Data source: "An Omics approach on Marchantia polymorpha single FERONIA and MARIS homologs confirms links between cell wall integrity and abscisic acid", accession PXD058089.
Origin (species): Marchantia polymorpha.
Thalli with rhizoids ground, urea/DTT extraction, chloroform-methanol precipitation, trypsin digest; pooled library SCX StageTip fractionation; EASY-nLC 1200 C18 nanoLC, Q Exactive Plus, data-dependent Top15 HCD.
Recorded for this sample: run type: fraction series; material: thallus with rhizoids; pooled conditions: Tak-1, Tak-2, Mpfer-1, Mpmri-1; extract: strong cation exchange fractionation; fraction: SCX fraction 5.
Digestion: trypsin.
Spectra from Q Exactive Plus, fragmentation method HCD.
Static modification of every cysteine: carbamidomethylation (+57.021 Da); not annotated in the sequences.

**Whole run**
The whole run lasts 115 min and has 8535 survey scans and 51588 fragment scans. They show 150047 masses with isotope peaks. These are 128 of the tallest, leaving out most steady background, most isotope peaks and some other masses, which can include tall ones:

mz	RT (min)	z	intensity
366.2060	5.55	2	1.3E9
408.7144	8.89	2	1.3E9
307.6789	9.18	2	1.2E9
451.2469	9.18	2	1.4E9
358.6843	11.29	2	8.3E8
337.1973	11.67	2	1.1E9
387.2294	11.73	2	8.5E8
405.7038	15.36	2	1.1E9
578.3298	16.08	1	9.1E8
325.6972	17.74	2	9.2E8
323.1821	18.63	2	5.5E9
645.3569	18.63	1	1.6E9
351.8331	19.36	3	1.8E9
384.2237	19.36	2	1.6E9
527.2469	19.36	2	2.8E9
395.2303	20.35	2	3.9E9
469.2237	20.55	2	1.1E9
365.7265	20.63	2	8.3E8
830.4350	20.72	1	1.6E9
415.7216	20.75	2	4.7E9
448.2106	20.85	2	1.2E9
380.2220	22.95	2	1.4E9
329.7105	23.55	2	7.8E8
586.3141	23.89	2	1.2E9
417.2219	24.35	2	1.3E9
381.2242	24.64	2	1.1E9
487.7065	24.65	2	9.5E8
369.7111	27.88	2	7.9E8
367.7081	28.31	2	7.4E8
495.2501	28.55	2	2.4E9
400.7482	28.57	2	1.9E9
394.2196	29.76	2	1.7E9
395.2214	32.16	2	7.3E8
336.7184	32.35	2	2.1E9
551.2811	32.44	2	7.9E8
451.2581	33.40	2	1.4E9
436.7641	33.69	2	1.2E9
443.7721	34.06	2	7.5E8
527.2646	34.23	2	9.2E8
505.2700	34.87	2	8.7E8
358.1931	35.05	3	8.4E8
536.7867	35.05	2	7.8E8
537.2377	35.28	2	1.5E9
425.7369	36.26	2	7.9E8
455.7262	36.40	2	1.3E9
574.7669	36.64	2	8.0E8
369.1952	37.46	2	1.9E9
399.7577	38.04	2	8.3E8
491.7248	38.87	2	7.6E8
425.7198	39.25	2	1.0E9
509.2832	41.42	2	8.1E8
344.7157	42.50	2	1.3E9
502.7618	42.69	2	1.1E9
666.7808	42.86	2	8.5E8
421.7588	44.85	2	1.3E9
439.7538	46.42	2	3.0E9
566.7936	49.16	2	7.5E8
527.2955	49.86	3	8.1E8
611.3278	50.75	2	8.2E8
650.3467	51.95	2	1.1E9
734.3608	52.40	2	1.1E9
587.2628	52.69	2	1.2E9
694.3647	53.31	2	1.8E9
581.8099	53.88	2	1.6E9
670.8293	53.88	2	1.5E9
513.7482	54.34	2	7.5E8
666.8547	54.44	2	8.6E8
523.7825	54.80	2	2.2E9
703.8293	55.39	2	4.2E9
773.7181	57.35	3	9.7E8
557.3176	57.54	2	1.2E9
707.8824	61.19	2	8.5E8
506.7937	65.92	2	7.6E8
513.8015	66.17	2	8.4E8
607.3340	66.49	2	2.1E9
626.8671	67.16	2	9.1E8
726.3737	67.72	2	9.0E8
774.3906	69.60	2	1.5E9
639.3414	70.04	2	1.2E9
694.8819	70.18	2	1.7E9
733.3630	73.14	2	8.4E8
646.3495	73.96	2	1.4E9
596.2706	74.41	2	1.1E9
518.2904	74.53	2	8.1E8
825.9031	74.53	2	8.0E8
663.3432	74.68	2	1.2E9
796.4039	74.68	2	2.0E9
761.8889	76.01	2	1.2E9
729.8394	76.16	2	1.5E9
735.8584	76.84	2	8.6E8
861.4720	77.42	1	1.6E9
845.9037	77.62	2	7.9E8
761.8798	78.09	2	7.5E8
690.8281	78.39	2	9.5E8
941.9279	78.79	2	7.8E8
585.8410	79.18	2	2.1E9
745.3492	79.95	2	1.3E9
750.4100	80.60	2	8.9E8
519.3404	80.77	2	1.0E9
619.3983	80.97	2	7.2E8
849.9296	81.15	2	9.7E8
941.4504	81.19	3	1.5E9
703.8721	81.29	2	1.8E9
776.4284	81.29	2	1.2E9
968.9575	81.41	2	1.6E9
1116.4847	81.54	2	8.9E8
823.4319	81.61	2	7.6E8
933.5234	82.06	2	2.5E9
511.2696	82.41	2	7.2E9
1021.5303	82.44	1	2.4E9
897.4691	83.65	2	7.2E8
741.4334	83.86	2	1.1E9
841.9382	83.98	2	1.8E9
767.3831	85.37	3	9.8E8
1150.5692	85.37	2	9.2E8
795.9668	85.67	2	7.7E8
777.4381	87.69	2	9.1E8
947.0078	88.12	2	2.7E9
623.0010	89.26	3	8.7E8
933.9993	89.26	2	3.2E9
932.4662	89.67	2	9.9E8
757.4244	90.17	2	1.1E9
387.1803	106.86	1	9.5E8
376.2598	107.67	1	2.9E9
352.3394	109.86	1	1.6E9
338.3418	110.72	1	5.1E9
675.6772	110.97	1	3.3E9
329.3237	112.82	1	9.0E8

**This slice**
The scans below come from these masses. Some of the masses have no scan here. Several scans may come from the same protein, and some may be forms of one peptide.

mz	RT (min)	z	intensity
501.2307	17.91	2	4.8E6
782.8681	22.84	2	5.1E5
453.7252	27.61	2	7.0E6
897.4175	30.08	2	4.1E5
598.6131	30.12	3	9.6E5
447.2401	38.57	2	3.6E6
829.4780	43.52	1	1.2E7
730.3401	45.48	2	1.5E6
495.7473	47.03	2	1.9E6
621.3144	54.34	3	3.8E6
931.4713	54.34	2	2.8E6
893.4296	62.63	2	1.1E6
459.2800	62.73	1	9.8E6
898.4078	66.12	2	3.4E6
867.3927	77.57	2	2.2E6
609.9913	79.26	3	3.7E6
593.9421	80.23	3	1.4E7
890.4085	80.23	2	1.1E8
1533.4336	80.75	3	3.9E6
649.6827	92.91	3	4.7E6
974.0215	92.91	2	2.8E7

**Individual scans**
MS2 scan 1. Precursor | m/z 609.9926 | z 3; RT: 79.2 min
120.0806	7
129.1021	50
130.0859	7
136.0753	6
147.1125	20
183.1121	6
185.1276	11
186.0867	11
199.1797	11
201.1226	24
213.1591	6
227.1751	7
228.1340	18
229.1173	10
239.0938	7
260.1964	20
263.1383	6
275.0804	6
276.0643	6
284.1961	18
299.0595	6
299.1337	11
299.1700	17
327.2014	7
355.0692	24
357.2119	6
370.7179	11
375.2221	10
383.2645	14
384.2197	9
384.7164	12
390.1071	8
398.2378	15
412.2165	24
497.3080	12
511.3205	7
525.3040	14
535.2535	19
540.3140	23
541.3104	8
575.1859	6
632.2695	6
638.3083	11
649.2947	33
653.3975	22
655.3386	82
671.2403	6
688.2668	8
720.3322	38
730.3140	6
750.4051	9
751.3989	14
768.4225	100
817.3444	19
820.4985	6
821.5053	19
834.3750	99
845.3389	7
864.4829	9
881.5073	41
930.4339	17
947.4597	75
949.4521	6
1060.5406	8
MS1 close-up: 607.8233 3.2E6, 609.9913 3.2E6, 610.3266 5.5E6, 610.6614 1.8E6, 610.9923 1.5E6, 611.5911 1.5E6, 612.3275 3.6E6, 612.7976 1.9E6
Proposed peptide: DLKPSNLLLNANCDLK (prob. 0.99)
From: Mitogen-activated protein kinase (AXG93_4773s1190, A0A176WLN0)
Assigned peaks:
129.1021	y1-H2O
130.0859	y1-NH3
147.1125	y1
186.0867	internal-NA
199.1797	internal-LL-CO
201.1226	a2
227.1751	internal-LL
228.1340	internal-NL
229.1173	b2
260.1964	y2
275.0804	internal-NC
276.0643	internal-CD
299.1337	internal-PSN
299.1700	internal-LNA
357.2119	b3
375.2221	y3
384.7164	b7²⁺
390.1071	internal-NCD
412.2165	internal-PSNL
525.3040	internal-PSNLL
535.2535	y4
632.2695	y5-NH3
638.3083	b6-NH3
649.2947	y5
655.3386	b6
720.3322	y6
750.4051	b7-H2O
751.3989	b7-NH3
768.4225	b7
817.3444	y7-NH3
834.3750	y7
864.4829	b8-NH3
881.5073	b8
930.4339	y8-NH3
947.4597	y8
1060.5406	y9

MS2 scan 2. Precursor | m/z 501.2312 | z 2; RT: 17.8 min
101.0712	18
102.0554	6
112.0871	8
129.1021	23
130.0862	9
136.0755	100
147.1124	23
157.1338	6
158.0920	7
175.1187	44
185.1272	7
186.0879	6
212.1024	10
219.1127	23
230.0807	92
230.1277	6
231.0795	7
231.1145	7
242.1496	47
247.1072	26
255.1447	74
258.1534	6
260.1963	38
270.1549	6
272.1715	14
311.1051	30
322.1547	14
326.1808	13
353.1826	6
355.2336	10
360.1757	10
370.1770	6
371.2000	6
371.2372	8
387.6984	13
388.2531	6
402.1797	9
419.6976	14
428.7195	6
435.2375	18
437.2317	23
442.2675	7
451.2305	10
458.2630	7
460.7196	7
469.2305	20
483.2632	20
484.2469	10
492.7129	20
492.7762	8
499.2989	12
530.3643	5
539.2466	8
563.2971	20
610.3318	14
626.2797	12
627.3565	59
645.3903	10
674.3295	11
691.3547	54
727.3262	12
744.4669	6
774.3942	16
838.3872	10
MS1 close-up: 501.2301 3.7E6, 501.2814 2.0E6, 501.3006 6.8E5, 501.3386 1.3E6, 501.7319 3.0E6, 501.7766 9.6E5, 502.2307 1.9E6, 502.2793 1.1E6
Proposed peptide: YM(ox)QQLM(ox)R (prob. 0.99)
From: Mitogen-activated protein kinase (AXG93_4773s1190, A0A176WLN0)
Assigned peaks:
101.0712	Imm-Q
112.0871	Imm-R-NH3
136.0755	Imm-Y
158.0920	y1-NH3
175.1187	y1
247.1072	b2-CH4SO
258.1534	y2-CH4SO
311.1051	b2
322.1547	y2
371.2372	y3-CH4SO
387.6984	y6-CH4SO²⁺
419.6976	y6²⁺
435.2375	y3
469.2305	precursor-CH4SO²⁺
492.7129	precursor-NH3²⁺
499.2989	y4-CH4SO
563.2971	y4
627.3565	y5-CH4SO
674.3295	y5-NH3
691.3547	y5
774.3942	y6-CH4SO
838.3872	y6

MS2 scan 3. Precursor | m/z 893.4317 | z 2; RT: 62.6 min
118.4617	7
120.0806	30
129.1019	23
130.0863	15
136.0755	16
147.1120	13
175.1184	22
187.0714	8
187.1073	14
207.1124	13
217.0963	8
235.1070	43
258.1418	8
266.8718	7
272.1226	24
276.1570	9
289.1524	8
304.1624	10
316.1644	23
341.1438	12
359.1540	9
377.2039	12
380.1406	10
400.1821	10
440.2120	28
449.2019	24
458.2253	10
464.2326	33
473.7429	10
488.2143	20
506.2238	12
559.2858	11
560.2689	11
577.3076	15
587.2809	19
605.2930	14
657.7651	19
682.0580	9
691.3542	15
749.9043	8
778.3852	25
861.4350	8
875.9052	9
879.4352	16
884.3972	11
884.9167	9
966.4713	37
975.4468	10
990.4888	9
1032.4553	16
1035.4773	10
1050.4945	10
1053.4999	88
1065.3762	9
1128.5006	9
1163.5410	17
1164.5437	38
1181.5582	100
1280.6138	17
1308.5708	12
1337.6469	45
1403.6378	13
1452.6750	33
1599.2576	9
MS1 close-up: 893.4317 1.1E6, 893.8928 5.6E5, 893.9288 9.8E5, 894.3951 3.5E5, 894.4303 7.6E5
Proposed peptide: FSVDGVQSSTSNLSTEK (prob. 0.99)
From: Uncharacterized protein (AXG93_938s1040, A0A176VRJ9)
Assigned peaks:
120.0806	Imm-F
129.1019	y1-H2O
130.0863	y1-NH3
147.1120	y1
187.1073	internal-SV
207.1124	a2
217.0963	b2-H2O
235.1070	b2
258.1418	y2-H2O
272.1226	internal-VDG
276.1570	y2
316.1644	b3-H2O
359.1540	internal-SVDG
377.2039	y3
400.1821	internal-DGVQ
449.2019	b4
464.2326	y4
488.2143	b5-H2O
506.2238	b5
577.3076	y5
587.2809	b6-H2O
605.2930	b6
691.3542	y6
778.3852	y7
861.4350	y8-H2O
879.4352	y8
884.9167	precursor-NH3²⁺
966.4713	y9
1035.4773	y10-H2O
1053.4999	y10
1163.5410	y11-H2O
1164.5437	y11-NH3
1181.5582	y11
1280.6138	y12
1337.6469	y13
1452.6750	y14

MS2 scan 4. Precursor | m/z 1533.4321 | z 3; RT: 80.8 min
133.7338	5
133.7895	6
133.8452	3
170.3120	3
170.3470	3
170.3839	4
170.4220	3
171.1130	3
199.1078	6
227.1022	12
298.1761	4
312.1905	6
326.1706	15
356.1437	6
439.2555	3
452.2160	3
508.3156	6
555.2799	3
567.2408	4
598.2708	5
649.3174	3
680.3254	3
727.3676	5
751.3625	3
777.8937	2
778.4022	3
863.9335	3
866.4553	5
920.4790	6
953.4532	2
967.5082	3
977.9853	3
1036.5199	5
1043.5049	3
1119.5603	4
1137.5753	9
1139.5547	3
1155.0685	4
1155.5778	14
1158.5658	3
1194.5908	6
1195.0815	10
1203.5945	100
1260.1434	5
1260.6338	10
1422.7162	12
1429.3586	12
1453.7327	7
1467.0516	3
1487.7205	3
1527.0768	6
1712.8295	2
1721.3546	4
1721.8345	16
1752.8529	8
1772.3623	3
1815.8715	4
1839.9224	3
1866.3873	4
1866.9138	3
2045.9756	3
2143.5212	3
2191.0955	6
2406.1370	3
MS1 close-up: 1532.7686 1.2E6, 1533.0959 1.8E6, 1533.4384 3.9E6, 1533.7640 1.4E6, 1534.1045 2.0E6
Proposed peptide: no confident match

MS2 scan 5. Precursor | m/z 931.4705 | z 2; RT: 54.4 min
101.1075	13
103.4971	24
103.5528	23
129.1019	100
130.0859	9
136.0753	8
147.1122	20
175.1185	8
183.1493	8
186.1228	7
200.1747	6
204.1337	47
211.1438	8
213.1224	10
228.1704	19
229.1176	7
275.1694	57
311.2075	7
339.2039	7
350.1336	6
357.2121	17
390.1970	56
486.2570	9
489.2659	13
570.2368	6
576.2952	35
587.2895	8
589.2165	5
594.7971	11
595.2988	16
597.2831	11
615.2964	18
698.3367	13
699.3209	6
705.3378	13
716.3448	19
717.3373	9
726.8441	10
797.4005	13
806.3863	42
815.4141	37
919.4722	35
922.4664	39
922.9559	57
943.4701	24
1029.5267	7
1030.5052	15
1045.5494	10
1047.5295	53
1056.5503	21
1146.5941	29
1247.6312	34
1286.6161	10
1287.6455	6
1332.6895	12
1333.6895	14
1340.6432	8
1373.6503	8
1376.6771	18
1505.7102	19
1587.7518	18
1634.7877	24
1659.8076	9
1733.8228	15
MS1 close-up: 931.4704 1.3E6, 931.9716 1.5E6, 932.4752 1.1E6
Proposed peptide: KVEEETVQLTESVDAGK (prob. 0.99)
From: Uncharacterized protein (AXG93_2018s1470, A0A176WCS6)
Assigned peaks:
101.1075	a1
129.1019	y1-H2O
130.0859	y1-NH3
147.1122	y1
186.1228	y2-H2O
200.1747	a2
204.1337	y2
211.1438	b2-NH3
228.1704	b2
229.1176	internal-VE
275.1694	y3
339.2039	b3-H2O
357.2121	b3
390.1970	y4
486.2570	b4
489.2659	y5
576.2952	y6
597.2831	b5-H2O
615.2964	b5
698.3367	b6-H2O
699.3209	b6-NH3
705.3378	y7
716.3448	b6
797.4005	b7-H2O
806.3863	y8
815.4141	b7
919.4722	y9
922.4664	precursor-H2O²⁺
922.9559	precursor-NH3²⁺
943.4701	b8
1029.5267	y10-H2O
1030.5052	y10-NH3
1047.5295	y10
1056.5503	b9
1146.5941	y11
1247.6312	y12
1376.6771	y13
1505.7102	y14
1587.7518	b14
1634.7877	y15
1733.8228	y16

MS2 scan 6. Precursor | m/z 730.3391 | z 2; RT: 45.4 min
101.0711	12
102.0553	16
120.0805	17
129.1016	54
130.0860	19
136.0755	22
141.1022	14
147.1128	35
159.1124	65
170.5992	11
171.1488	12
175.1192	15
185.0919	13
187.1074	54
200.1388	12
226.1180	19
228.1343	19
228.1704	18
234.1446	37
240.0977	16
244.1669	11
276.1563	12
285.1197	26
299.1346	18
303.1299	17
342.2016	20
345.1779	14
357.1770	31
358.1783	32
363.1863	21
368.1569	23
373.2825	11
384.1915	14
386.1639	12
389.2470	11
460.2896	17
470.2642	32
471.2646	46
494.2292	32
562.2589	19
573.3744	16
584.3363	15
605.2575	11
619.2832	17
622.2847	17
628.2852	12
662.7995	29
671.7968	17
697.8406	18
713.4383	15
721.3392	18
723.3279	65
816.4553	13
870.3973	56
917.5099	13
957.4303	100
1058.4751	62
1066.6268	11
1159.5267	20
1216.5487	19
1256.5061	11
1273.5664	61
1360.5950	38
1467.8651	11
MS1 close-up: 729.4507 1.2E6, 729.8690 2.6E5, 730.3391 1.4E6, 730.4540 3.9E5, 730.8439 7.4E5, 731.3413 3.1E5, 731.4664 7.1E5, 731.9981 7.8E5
Proposed peptide: VSGGTTSFTQMESK (prob. 0.99)
From: Uncharacterized protein (AXG93_938s1040, A0A176VRJ9)
Assigned peaks:
101.0711	Imm-Q
102.0553	Imm-E
120.0805	Imm-F
129.1016	y1-H2O
130.0860	y1-NH3
147.1128	y1
159.1124	a2
187.1074	b2
226.1180	b3-H2O
234.1446	y2
303.1299	internal-SGGT
345.1779	y3-H2O
363.1863	y3
384.1915	b5-H2O
494.2292	y4
605.2575	y5-NH3
622.2847	y5
628.2852	y12-H2O²⁺
671.7968	y13-H2O²⁺
721.3392	precursor-H2O²⁺
723.3279	y6
870.3973	y7
957.4303	y8
1058.4751	y9
1159.5267	y10
1216.5487	y11
1273.5664	y12
1360.5950	y13

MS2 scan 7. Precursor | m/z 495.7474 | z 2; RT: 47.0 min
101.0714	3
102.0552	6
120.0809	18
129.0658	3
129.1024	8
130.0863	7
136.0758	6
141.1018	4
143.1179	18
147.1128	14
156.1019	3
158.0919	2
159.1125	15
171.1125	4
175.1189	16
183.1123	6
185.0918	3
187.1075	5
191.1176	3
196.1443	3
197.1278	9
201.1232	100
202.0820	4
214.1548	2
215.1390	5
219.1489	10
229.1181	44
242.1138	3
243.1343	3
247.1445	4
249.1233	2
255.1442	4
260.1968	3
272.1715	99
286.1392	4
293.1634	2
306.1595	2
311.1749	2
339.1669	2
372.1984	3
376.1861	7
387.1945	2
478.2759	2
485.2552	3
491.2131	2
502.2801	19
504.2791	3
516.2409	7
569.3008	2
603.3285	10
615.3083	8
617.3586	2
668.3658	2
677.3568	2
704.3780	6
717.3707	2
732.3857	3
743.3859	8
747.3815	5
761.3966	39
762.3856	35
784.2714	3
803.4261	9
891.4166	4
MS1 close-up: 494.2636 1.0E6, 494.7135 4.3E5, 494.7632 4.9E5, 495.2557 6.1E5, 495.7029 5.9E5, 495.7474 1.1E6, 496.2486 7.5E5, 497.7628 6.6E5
Proposed peptide: VEFVEDPR (prob. 0.99)
From: BRISC and BRCA1-A complex member 2 (AXG93_815s1050, A0A176W053)
Assigned peaks:
102.0552	Imm-E
120.0809	Imm-F
158.0919	y1-NH3
175.1189	y1
201.1232	a2
219.1489	internal-FV-CO
229.1181	b2
247.1445	internal-FV
255.1442	y2-NH3
272.1715	y2
376.1861	b3
387.1945	y3
491.2131	internal-FVED
516.2409	y4
615.3083	y5
891.4166	y7

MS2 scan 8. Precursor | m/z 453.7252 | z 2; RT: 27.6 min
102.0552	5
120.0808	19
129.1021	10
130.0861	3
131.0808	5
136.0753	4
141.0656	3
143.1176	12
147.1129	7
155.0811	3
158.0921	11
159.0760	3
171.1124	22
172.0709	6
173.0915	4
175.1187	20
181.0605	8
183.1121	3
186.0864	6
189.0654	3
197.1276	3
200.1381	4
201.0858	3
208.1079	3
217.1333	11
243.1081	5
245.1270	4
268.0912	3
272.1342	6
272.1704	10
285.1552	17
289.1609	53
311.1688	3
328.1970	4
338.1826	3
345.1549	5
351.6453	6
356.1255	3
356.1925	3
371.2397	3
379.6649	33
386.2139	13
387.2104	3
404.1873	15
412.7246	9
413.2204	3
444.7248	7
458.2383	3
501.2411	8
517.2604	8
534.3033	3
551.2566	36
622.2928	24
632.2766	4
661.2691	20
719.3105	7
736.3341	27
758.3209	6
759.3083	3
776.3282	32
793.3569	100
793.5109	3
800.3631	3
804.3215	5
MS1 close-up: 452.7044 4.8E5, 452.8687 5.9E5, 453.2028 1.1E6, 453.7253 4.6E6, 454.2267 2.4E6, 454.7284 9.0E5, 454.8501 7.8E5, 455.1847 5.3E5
Proposed peptide: IGNAFDNR (prob. 0.99)
From: Mitogen-activated protein kinase (AXG93_4773s1190, A0A176WLN0)
Assigned peaks:
120.0808	Imm-F
143.1176	a2
158.0921	y1-NH3
171.1124	b2
172.0709	internal-GN
175.1187	y1
186.0864	internal-NA
243.1081	internal-GNA
272.1342	y2-NH3
285.1552	b3
289.1609	y2
328.1970	a4
338.1826	b4-H2O
356.1925	b4
404.1873	y3
551.2566	y4
622.2928	y5
719.3105	y6-NH3
736.3341	y6
776.3282	y7-NH3
793.3569	y7

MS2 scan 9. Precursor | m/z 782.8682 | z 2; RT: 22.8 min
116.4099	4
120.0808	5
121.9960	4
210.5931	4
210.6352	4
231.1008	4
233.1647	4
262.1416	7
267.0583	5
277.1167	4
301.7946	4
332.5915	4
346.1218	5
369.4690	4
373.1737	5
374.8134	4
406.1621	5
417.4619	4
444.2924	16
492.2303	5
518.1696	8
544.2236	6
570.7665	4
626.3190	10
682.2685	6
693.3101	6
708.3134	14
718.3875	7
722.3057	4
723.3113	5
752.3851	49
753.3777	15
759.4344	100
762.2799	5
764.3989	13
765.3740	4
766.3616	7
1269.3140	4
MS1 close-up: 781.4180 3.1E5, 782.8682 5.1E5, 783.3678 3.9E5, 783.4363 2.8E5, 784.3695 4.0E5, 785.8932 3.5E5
Proposed peptide: no reliable match

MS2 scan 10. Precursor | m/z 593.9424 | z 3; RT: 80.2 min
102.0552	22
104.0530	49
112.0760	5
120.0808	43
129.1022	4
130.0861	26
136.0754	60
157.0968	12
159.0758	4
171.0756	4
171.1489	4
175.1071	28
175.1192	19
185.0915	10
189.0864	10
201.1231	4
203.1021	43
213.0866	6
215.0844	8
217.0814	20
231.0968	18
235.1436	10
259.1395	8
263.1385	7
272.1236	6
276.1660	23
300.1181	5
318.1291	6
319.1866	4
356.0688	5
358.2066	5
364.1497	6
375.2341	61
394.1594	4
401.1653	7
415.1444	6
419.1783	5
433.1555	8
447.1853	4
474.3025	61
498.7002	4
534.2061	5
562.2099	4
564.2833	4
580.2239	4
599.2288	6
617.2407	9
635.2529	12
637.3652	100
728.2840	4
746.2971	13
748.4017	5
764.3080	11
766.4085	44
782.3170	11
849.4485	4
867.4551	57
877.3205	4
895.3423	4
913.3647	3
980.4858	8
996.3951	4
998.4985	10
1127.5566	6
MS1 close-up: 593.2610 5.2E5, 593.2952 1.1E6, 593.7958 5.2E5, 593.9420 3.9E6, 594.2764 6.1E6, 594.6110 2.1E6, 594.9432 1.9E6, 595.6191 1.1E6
Proposed peptide: TTSETDFMTEYVVTR (prob. 0.99)
From: Mitogen-activated protein kinase (AXG93_4773s1190, A0A176WLN0)
Assigned peaks:
102.0552	Imm-E
104.0530	Imm-M
120.0808	Imm-F
136.0754	Imm-Y
171.0756	internal-TS-H2O
175.1071	a2
175.1192	y1
185.0915	b2-H2O
189.0864	internal-TS
201.1231	internal-VT
203.1021	b2
213.0866	internal-ET-H2O
217.0814	internal-SE
231.0968	internal-ET
235.1436	internal-YV-CO
259.1395	y2-NH3
263.1385	internal-YV
272.1236	b3-H2O
276.1660	y2
300.1181	internal-TSE-H2O
318.1291	internal-TSE
319.1866	y5²⁺
358.2066	y3-NH3
364.1497	internal-TDF
375.2341	y3
394.1594	internal-TEY
401.1653	b4-H2O
419.1783	b4
433.1555	internal-SETD
474.3025	y4
564.2833	y9-H2O²⁺
617.2407	b6-H2O
635.2529	b6
637.3652	y5
748.4017	y6-H2O
764.3080	b7-H2O
766.4085	y6
782.3170	b7
849.4485	y7-H2O
867.4551	y7
895.3423	b8-H2O
913.3647	b8
980.4858	y8-H2O
996.3951	b9-H2O
998.4985	y8
1127.5566	y9-H2O

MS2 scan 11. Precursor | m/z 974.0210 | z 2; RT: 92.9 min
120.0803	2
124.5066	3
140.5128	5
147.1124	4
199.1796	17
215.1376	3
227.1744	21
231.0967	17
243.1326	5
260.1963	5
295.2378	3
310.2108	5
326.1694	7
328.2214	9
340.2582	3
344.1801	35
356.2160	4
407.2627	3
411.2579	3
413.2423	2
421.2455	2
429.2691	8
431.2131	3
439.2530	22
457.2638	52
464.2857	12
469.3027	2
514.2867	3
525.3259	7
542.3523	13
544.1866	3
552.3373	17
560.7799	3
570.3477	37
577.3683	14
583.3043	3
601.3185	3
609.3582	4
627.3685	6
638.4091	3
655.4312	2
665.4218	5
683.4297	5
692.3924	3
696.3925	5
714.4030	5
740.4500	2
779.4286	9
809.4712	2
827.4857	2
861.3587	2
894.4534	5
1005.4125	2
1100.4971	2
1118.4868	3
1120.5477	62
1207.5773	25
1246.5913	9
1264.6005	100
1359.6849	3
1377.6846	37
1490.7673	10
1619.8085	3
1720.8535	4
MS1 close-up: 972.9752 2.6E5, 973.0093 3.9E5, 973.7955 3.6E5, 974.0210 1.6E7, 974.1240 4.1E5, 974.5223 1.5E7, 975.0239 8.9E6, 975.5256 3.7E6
Proposed peptide: LITELIGSPEDSDLGFLK (prob. 0.99)
From: Mitogen-activated protein kinase (AXG93_4773s1190, A0A176WLN0)
Assigned peaks:
120.0803	Imm-F
147.1124	y1
199.1796	a2
215.1376	internal-IT
227.1744	b2
231.0967	internal-TE
243.1326	internal-EL
260.1963	y2
310.2108	b3-H2O
326.1694	internal-ITE-H2O
328.2214	b3
344.1801	internal-ITE
356.2160	internal-ELI
407.2627	y3
429.2691	a4
439.2530	b4-H2O
457.2638	b4
464.2857	y4
542.3523	a5
544.1866	internal-PEDSD
552.3373	b5-H2O
560.7799	y10²⁺
570.3477	b5
577.3683	y5
665.4218	b6-H2O
683.4297	b6
692.3924	y6
740.4500	b7
779.4286	y7
809.4712	b8-H2O
827.4857	b8
894.4534	y8
1120.5477	y10
1207.5773	y11
1246.5913	y12-H2O
1264.6005	y12
1359.6849	y13-H2O
1377.6846	y13
1490.7673	y14
1619.8085	y15
1720.8535	y16

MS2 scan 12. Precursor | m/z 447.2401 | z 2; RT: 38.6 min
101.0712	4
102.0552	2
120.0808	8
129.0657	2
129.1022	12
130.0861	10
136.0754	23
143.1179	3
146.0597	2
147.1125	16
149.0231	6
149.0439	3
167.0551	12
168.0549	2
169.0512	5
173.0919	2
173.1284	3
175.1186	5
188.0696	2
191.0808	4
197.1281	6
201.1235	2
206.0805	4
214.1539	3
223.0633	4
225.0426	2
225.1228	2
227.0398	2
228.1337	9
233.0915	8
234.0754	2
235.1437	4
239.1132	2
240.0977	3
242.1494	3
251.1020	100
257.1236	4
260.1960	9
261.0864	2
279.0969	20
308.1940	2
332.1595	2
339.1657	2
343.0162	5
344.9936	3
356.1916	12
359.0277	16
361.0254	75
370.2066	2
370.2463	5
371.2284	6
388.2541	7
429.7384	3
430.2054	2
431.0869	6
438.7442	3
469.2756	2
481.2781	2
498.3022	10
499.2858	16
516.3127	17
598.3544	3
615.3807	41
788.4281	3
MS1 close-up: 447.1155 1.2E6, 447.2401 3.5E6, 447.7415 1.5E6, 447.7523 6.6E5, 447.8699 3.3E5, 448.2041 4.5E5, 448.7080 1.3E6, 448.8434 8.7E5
Proposed peptide: DYVQQLK (prob. 0.99)
From: Mitogen-activated protein kinase (AXG93_4773s1190, A0A176WLN0)
Assigned peaks:
101.0712	Imm-Q
129.1022	y1-H2O
130.0861	y1-NH3
136.0754	Imm-Y
147.1125	y1
214.1539	internal-QL-CO
228.1337	internal-VQ
242.1494	internal-QL
251.1020	a2
257.1236	internal-QQ
260.1960	y2
261.0864	b2-H2O
279.0969	b2
308.1940	y5²⁺
356.1916	internal-VQQ
370.2066	internal-QQL
370.2463	y3-H2O
371.2284	y3-NH3
388.2541	y3
469.2756	internal-VQQL
498.3022	y4-H2O
499.2858	y4-NH3
516.3127	y4
598.3544	y5-NH3
615.3807	y5

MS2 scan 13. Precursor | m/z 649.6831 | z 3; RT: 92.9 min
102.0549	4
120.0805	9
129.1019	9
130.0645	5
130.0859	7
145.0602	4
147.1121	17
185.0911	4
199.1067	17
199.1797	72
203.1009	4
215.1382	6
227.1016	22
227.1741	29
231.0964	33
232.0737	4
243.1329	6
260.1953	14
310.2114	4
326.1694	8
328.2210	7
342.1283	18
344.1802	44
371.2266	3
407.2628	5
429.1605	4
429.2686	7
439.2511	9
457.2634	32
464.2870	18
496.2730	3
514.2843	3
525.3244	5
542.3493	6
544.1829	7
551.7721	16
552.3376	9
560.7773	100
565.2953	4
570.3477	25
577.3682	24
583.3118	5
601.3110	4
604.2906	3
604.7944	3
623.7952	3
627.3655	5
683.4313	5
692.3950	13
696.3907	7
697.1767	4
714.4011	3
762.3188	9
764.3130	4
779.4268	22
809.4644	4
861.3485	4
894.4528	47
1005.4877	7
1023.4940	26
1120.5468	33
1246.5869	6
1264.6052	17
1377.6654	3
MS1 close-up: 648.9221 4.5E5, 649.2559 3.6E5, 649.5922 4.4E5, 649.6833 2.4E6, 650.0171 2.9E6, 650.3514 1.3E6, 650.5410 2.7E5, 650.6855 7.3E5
Same neutral mass as scan 11, in a different charge state and at about the same time. Shared peaks include scan 11's y4, y5, y6, y7, y8, y10, y10²⁺ and y12.
Proposed peptide: LITELIGSPEDSDLGFLK (prob. 0.99)
From: Mitogen-activated protein kinase (AXG93_4773s1190, A0A176WLN0)
Assigned peaks:
102.0549	Imm-E
120.0805	Imm-F
129.1019	y1-H2O
130.0859	y1-NH3
145.0602	internal-GS
147.1121	y1
185.0911	internal-SP
199.1067	internal-PE-CO
199.1797	a2
203.1009	internal-TE-CO
215.1382	internal-IT
227.1016	internal-PE
227.1741	b2
231.0964	internal-TE
243.1329	internal-EL
260.1953	y2
310.2114	b3-H2O
326.1694	internal-ITE-H2O
328.2210	b3
342.1283	internal-PED
344.1802	internal-ITE
371.2266	internal-LIGS
407.2628	y3
429.1605	internal-SPED
429.2686	a4
439.2511	b4-H2O
457.2634	b4
464.2870	y4
542.3493	a5
544.1829	internal-PEDSD
551.7721	y10-H2O²⁺
552.3376	b5-H2O
560.7773	y10²⁺
570.3477	b5
577.3682	y5
604.2906	y11²⁺
604.7944	y11²⁺ iso1
623.7952	y12-H2O²⁺
683.4313	b6
692.3950	y6
779.4268	y7
894.4528	y8
1005.4877	y9-H2O
1023.4940	y9
1120.5468	y10
1246.5869	y12-H2O
1264.6052	y12

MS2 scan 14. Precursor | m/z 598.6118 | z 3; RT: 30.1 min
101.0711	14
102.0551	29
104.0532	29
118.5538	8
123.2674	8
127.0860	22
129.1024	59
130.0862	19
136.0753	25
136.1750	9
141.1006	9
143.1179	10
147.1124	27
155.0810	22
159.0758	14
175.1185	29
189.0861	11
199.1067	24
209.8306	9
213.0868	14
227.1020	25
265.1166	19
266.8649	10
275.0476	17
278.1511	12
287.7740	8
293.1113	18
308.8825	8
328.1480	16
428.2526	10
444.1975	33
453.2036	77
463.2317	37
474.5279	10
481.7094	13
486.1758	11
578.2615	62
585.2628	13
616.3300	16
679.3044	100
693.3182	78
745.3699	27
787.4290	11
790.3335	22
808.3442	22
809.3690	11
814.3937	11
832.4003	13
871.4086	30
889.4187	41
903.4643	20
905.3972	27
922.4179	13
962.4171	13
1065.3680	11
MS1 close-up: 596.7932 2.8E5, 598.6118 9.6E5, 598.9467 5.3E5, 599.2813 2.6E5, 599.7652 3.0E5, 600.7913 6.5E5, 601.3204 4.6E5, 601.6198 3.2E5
Proposed peptide: KLGESTESGPETN(deam)GGAMK (prob. 0.99)
From: Uncharacterized protein (AXG93_2018s1470, A0A176WCS6)
Assigned peaks:
102.0551	Imm-E
104.0532	Imm-M
127.0860	internal-GP-CO
129.1024	y1-H2O
130.0862	y1-NH3
141.1006	b3-H2O²⁺
147.1124	y1
155.0810	internal-GP
189.0861	internal-ST
199.1067	internal-PE-CO
227.1020	internal-PE
278.1511	y2
328.1480	internal-PET
428.2526	b4
444.1975	y9-H2O²⁺
453.2036	y9²⁺
463.2317	y5
481.7094	y10²⁺
578.2615	y6
616.3300	b6
679.3044	y7
745.3699	b7
790.3335	y8-H2O
808.3442	y8
814.3937	b8-H2O
832.4003	b8
871.4086	b9-H2O
889.4187	b9
905.3972	y9
962.4171	y10

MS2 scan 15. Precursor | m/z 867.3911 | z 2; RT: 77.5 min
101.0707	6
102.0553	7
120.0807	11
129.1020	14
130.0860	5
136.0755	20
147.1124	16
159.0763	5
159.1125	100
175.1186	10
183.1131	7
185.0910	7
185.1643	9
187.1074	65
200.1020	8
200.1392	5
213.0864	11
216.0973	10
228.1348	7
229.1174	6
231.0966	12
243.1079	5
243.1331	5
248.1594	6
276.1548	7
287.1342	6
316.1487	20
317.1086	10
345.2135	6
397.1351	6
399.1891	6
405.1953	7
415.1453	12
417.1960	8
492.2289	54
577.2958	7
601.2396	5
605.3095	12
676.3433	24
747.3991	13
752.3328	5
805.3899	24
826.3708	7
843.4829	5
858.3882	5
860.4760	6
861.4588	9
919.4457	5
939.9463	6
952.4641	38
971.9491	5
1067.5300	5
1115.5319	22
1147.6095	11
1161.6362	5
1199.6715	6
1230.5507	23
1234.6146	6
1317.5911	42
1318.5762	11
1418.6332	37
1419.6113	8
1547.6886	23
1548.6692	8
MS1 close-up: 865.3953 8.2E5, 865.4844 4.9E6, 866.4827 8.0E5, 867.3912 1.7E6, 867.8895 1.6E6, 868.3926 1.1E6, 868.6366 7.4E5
Proposed peptide: SVETSDYFEAISEEK (prob. 0.99)
From: Uncharacterized protein (AXG93_938s1040, A0A176VRJ9)
Assigned peaks:
102.0553	Imm-E
120.0807	Imm-F
129.1020	y1-H2O
130.0860	y1-NH3
136.0755	Imm-Y
147.1124	y1
159.1125	a2
187.1074	b2
213.0864	internal-ET-H2O
229.1174	internal-VE
231.0966	internal-ET
276.1548	y2
316.1487	b3
399.1891	b4-H2O
405.1953	y3
417.1960	b4
492.2289	y4
601.2396	b6-H2O
605.3095	y5
676.3433	y6
805.3899	y7
858.3882	precursor-H2O²⁺
952.4641	y8
1115.5319	y9
1230.5507	y10
1317.5911	y11
1418.6332	y12
1547.6886	y13

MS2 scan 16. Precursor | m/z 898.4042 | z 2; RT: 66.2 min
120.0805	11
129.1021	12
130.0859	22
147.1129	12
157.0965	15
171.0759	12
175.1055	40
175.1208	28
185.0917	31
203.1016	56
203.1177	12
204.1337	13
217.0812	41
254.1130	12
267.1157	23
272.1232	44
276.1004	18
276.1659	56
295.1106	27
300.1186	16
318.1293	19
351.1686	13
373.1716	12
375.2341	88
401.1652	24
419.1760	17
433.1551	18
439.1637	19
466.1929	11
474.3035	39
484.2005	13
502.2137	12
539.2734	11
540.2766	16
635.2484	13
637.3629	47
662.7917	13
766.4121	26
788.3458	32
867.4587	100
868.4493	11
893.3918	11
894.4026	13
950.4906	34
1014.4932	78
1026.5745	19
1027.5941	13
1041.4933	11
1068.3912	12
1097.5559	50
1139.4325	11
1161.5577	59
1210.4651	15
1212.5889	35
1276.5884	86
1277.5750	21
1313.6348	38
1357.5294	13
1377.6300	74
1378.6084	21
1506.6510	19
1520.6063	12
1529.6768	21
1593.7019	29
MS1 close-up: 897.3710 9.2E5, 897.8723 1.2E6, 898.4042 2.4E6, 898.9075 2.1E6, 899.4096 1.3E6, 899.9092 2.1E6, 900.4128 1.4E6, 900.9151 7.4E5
Compared with scan 10, the neutral mass is about 15.99 Da heavier. Recurring here: scan 10's b6, y1, y2, y3, y4, y5, y6 and y7. Shifted by that mass: scan 10's y8 to 1014.4932.
Proposed peptide: TTSETDFM(ox)TEYVVTR (prob. 0.99)
From: Mitogen-activated protein kinase (AXG93_4773s1190, A0A176WLN0)
Assigned peaks:
120.0805	Imm-F
175.1055	a2
175.1208	y1
185.0917	b2-H2O
203.1016	b2
217.0812	internal-SE
267.1157	internal-FM(ox)-CO
272.1232	b3-H2O
276.1659	y2
295.1106	internal-FM(ox)
300.1186	internal-TSE-H2O
318.1293	internal-TSE
375.2341	y3
401.1652	b4-H2O
419.1760	b4
433.1551	internal-SETD
474.3035	y4
502.2137	b5-H2O
635.2484	b6
637.3629	y5
766.4121	y6
788.3458	y13-H2O²⁺
867.4587	y7
950.4906	y8-CH4SO
1014.4932	y8
1097.5559	y9-CH4SO
1161.5577	y9
1212.5889	y10-CH4SO
1276.5884	y10
1313.6348	y11-CH4SO
1377.6300	y11
1506.6510	y12
1593.7019	y13

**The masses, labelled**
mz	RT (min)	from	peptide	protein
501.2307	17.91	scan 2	YM(ox)QQLM(ox)R	Mitogen-activated protein kinase (A0A176WLN0)
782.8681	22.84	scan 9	no label	-
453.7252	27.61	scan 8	IGNAFDNR	Mitogen-activated protein kinase (A0A176WLN0)
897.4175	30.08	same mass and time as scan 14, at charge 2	KLGESTESGPETN(deam)GGAMK	Uncharacterized protein (A0A176WCS6)
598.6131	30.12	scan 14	KLGESTESGPETN(deam)GGAMK	Uncharacterized protein (A0A176WCS6)
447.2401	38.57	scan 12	DYVQQLK	Mitogen-activated protein kinase (A0A176WLN0)
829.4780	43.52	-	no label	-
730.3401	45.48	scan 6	VSGGTTSFTQMESK	Uncharacterized protein (A0A176VRJ9)
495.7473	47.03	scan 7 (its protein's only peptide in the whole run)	VEFVEDPR	BRISC and BRCA1-A complex member 2 (A0A176W053) (rests on one peptide)
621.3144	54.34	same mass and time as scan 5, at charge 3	KVEEETVQLTESVDAGK	Uncharacterized protein (A0A176WCS6)
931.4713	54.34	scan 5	KVEEETVQLTESVDAGK	Uncharacterized protein (A0A176WCS6)
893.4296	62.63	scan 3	FSVDGVQSSTSNLSTEK	Uncharacterized protein (A0A176VRJ9)
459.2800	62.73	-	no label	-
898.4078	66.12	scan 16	TTSETDFM(ox)TEYVVTR	Mitogen-activated protein kinase (A0A176WLN0)
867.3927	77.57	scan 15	SVETSDYFEAISEEK	Uncharacterized protein (A0A176VRJ9)
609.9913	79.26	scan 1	DLKPSNLLLNANCDLK	Mitogen-activated protein kinase (A0A176WLN0)
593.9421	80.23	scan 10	TTSETDFMTEYVVTR	Mitogen-activated protein kinase (A0A176WLN0)
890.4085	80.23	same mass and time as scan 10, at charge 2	TTSETDFMTEYVVTR	Mitogen-activated protein kinase (A0A176WLN0)
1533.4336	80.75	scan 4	no label	-
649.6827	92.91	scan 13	LITELIGSPEDSDLGFLK	Mitogen-activated protein kinase (A0A176WLN0)
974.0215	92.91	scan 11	LITELIGSPEDSDLGFLK	Mitogen-activated protein kinase (A0A176WLN0)

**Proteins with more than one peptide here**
- Scans 1, 2, 8, 10, 11, 12, 13 and 16: 6 peptides of Mitogen-activated protein kinase (AXG93_4773s1190, A0A176WLN0). These scans cover residues 72-79, 167-182, 191-205, 246-270 and 277-283 of its 376 residues.
- Scans 3, 6 and 15: 3 peptides of Uncharacterized protein (AXG93_938s1040, A0A176VRJ9). These scans cover residues 810-823, 1720-1734 and 2208-2224 of its 3161 residues.
- Scans 5 and 14: 2 peptides of Uncharacterized protein (AXG93_2018s1470, A0A176WCS6). These scans cover residues 485-501 and 508-525 of its 558 residues.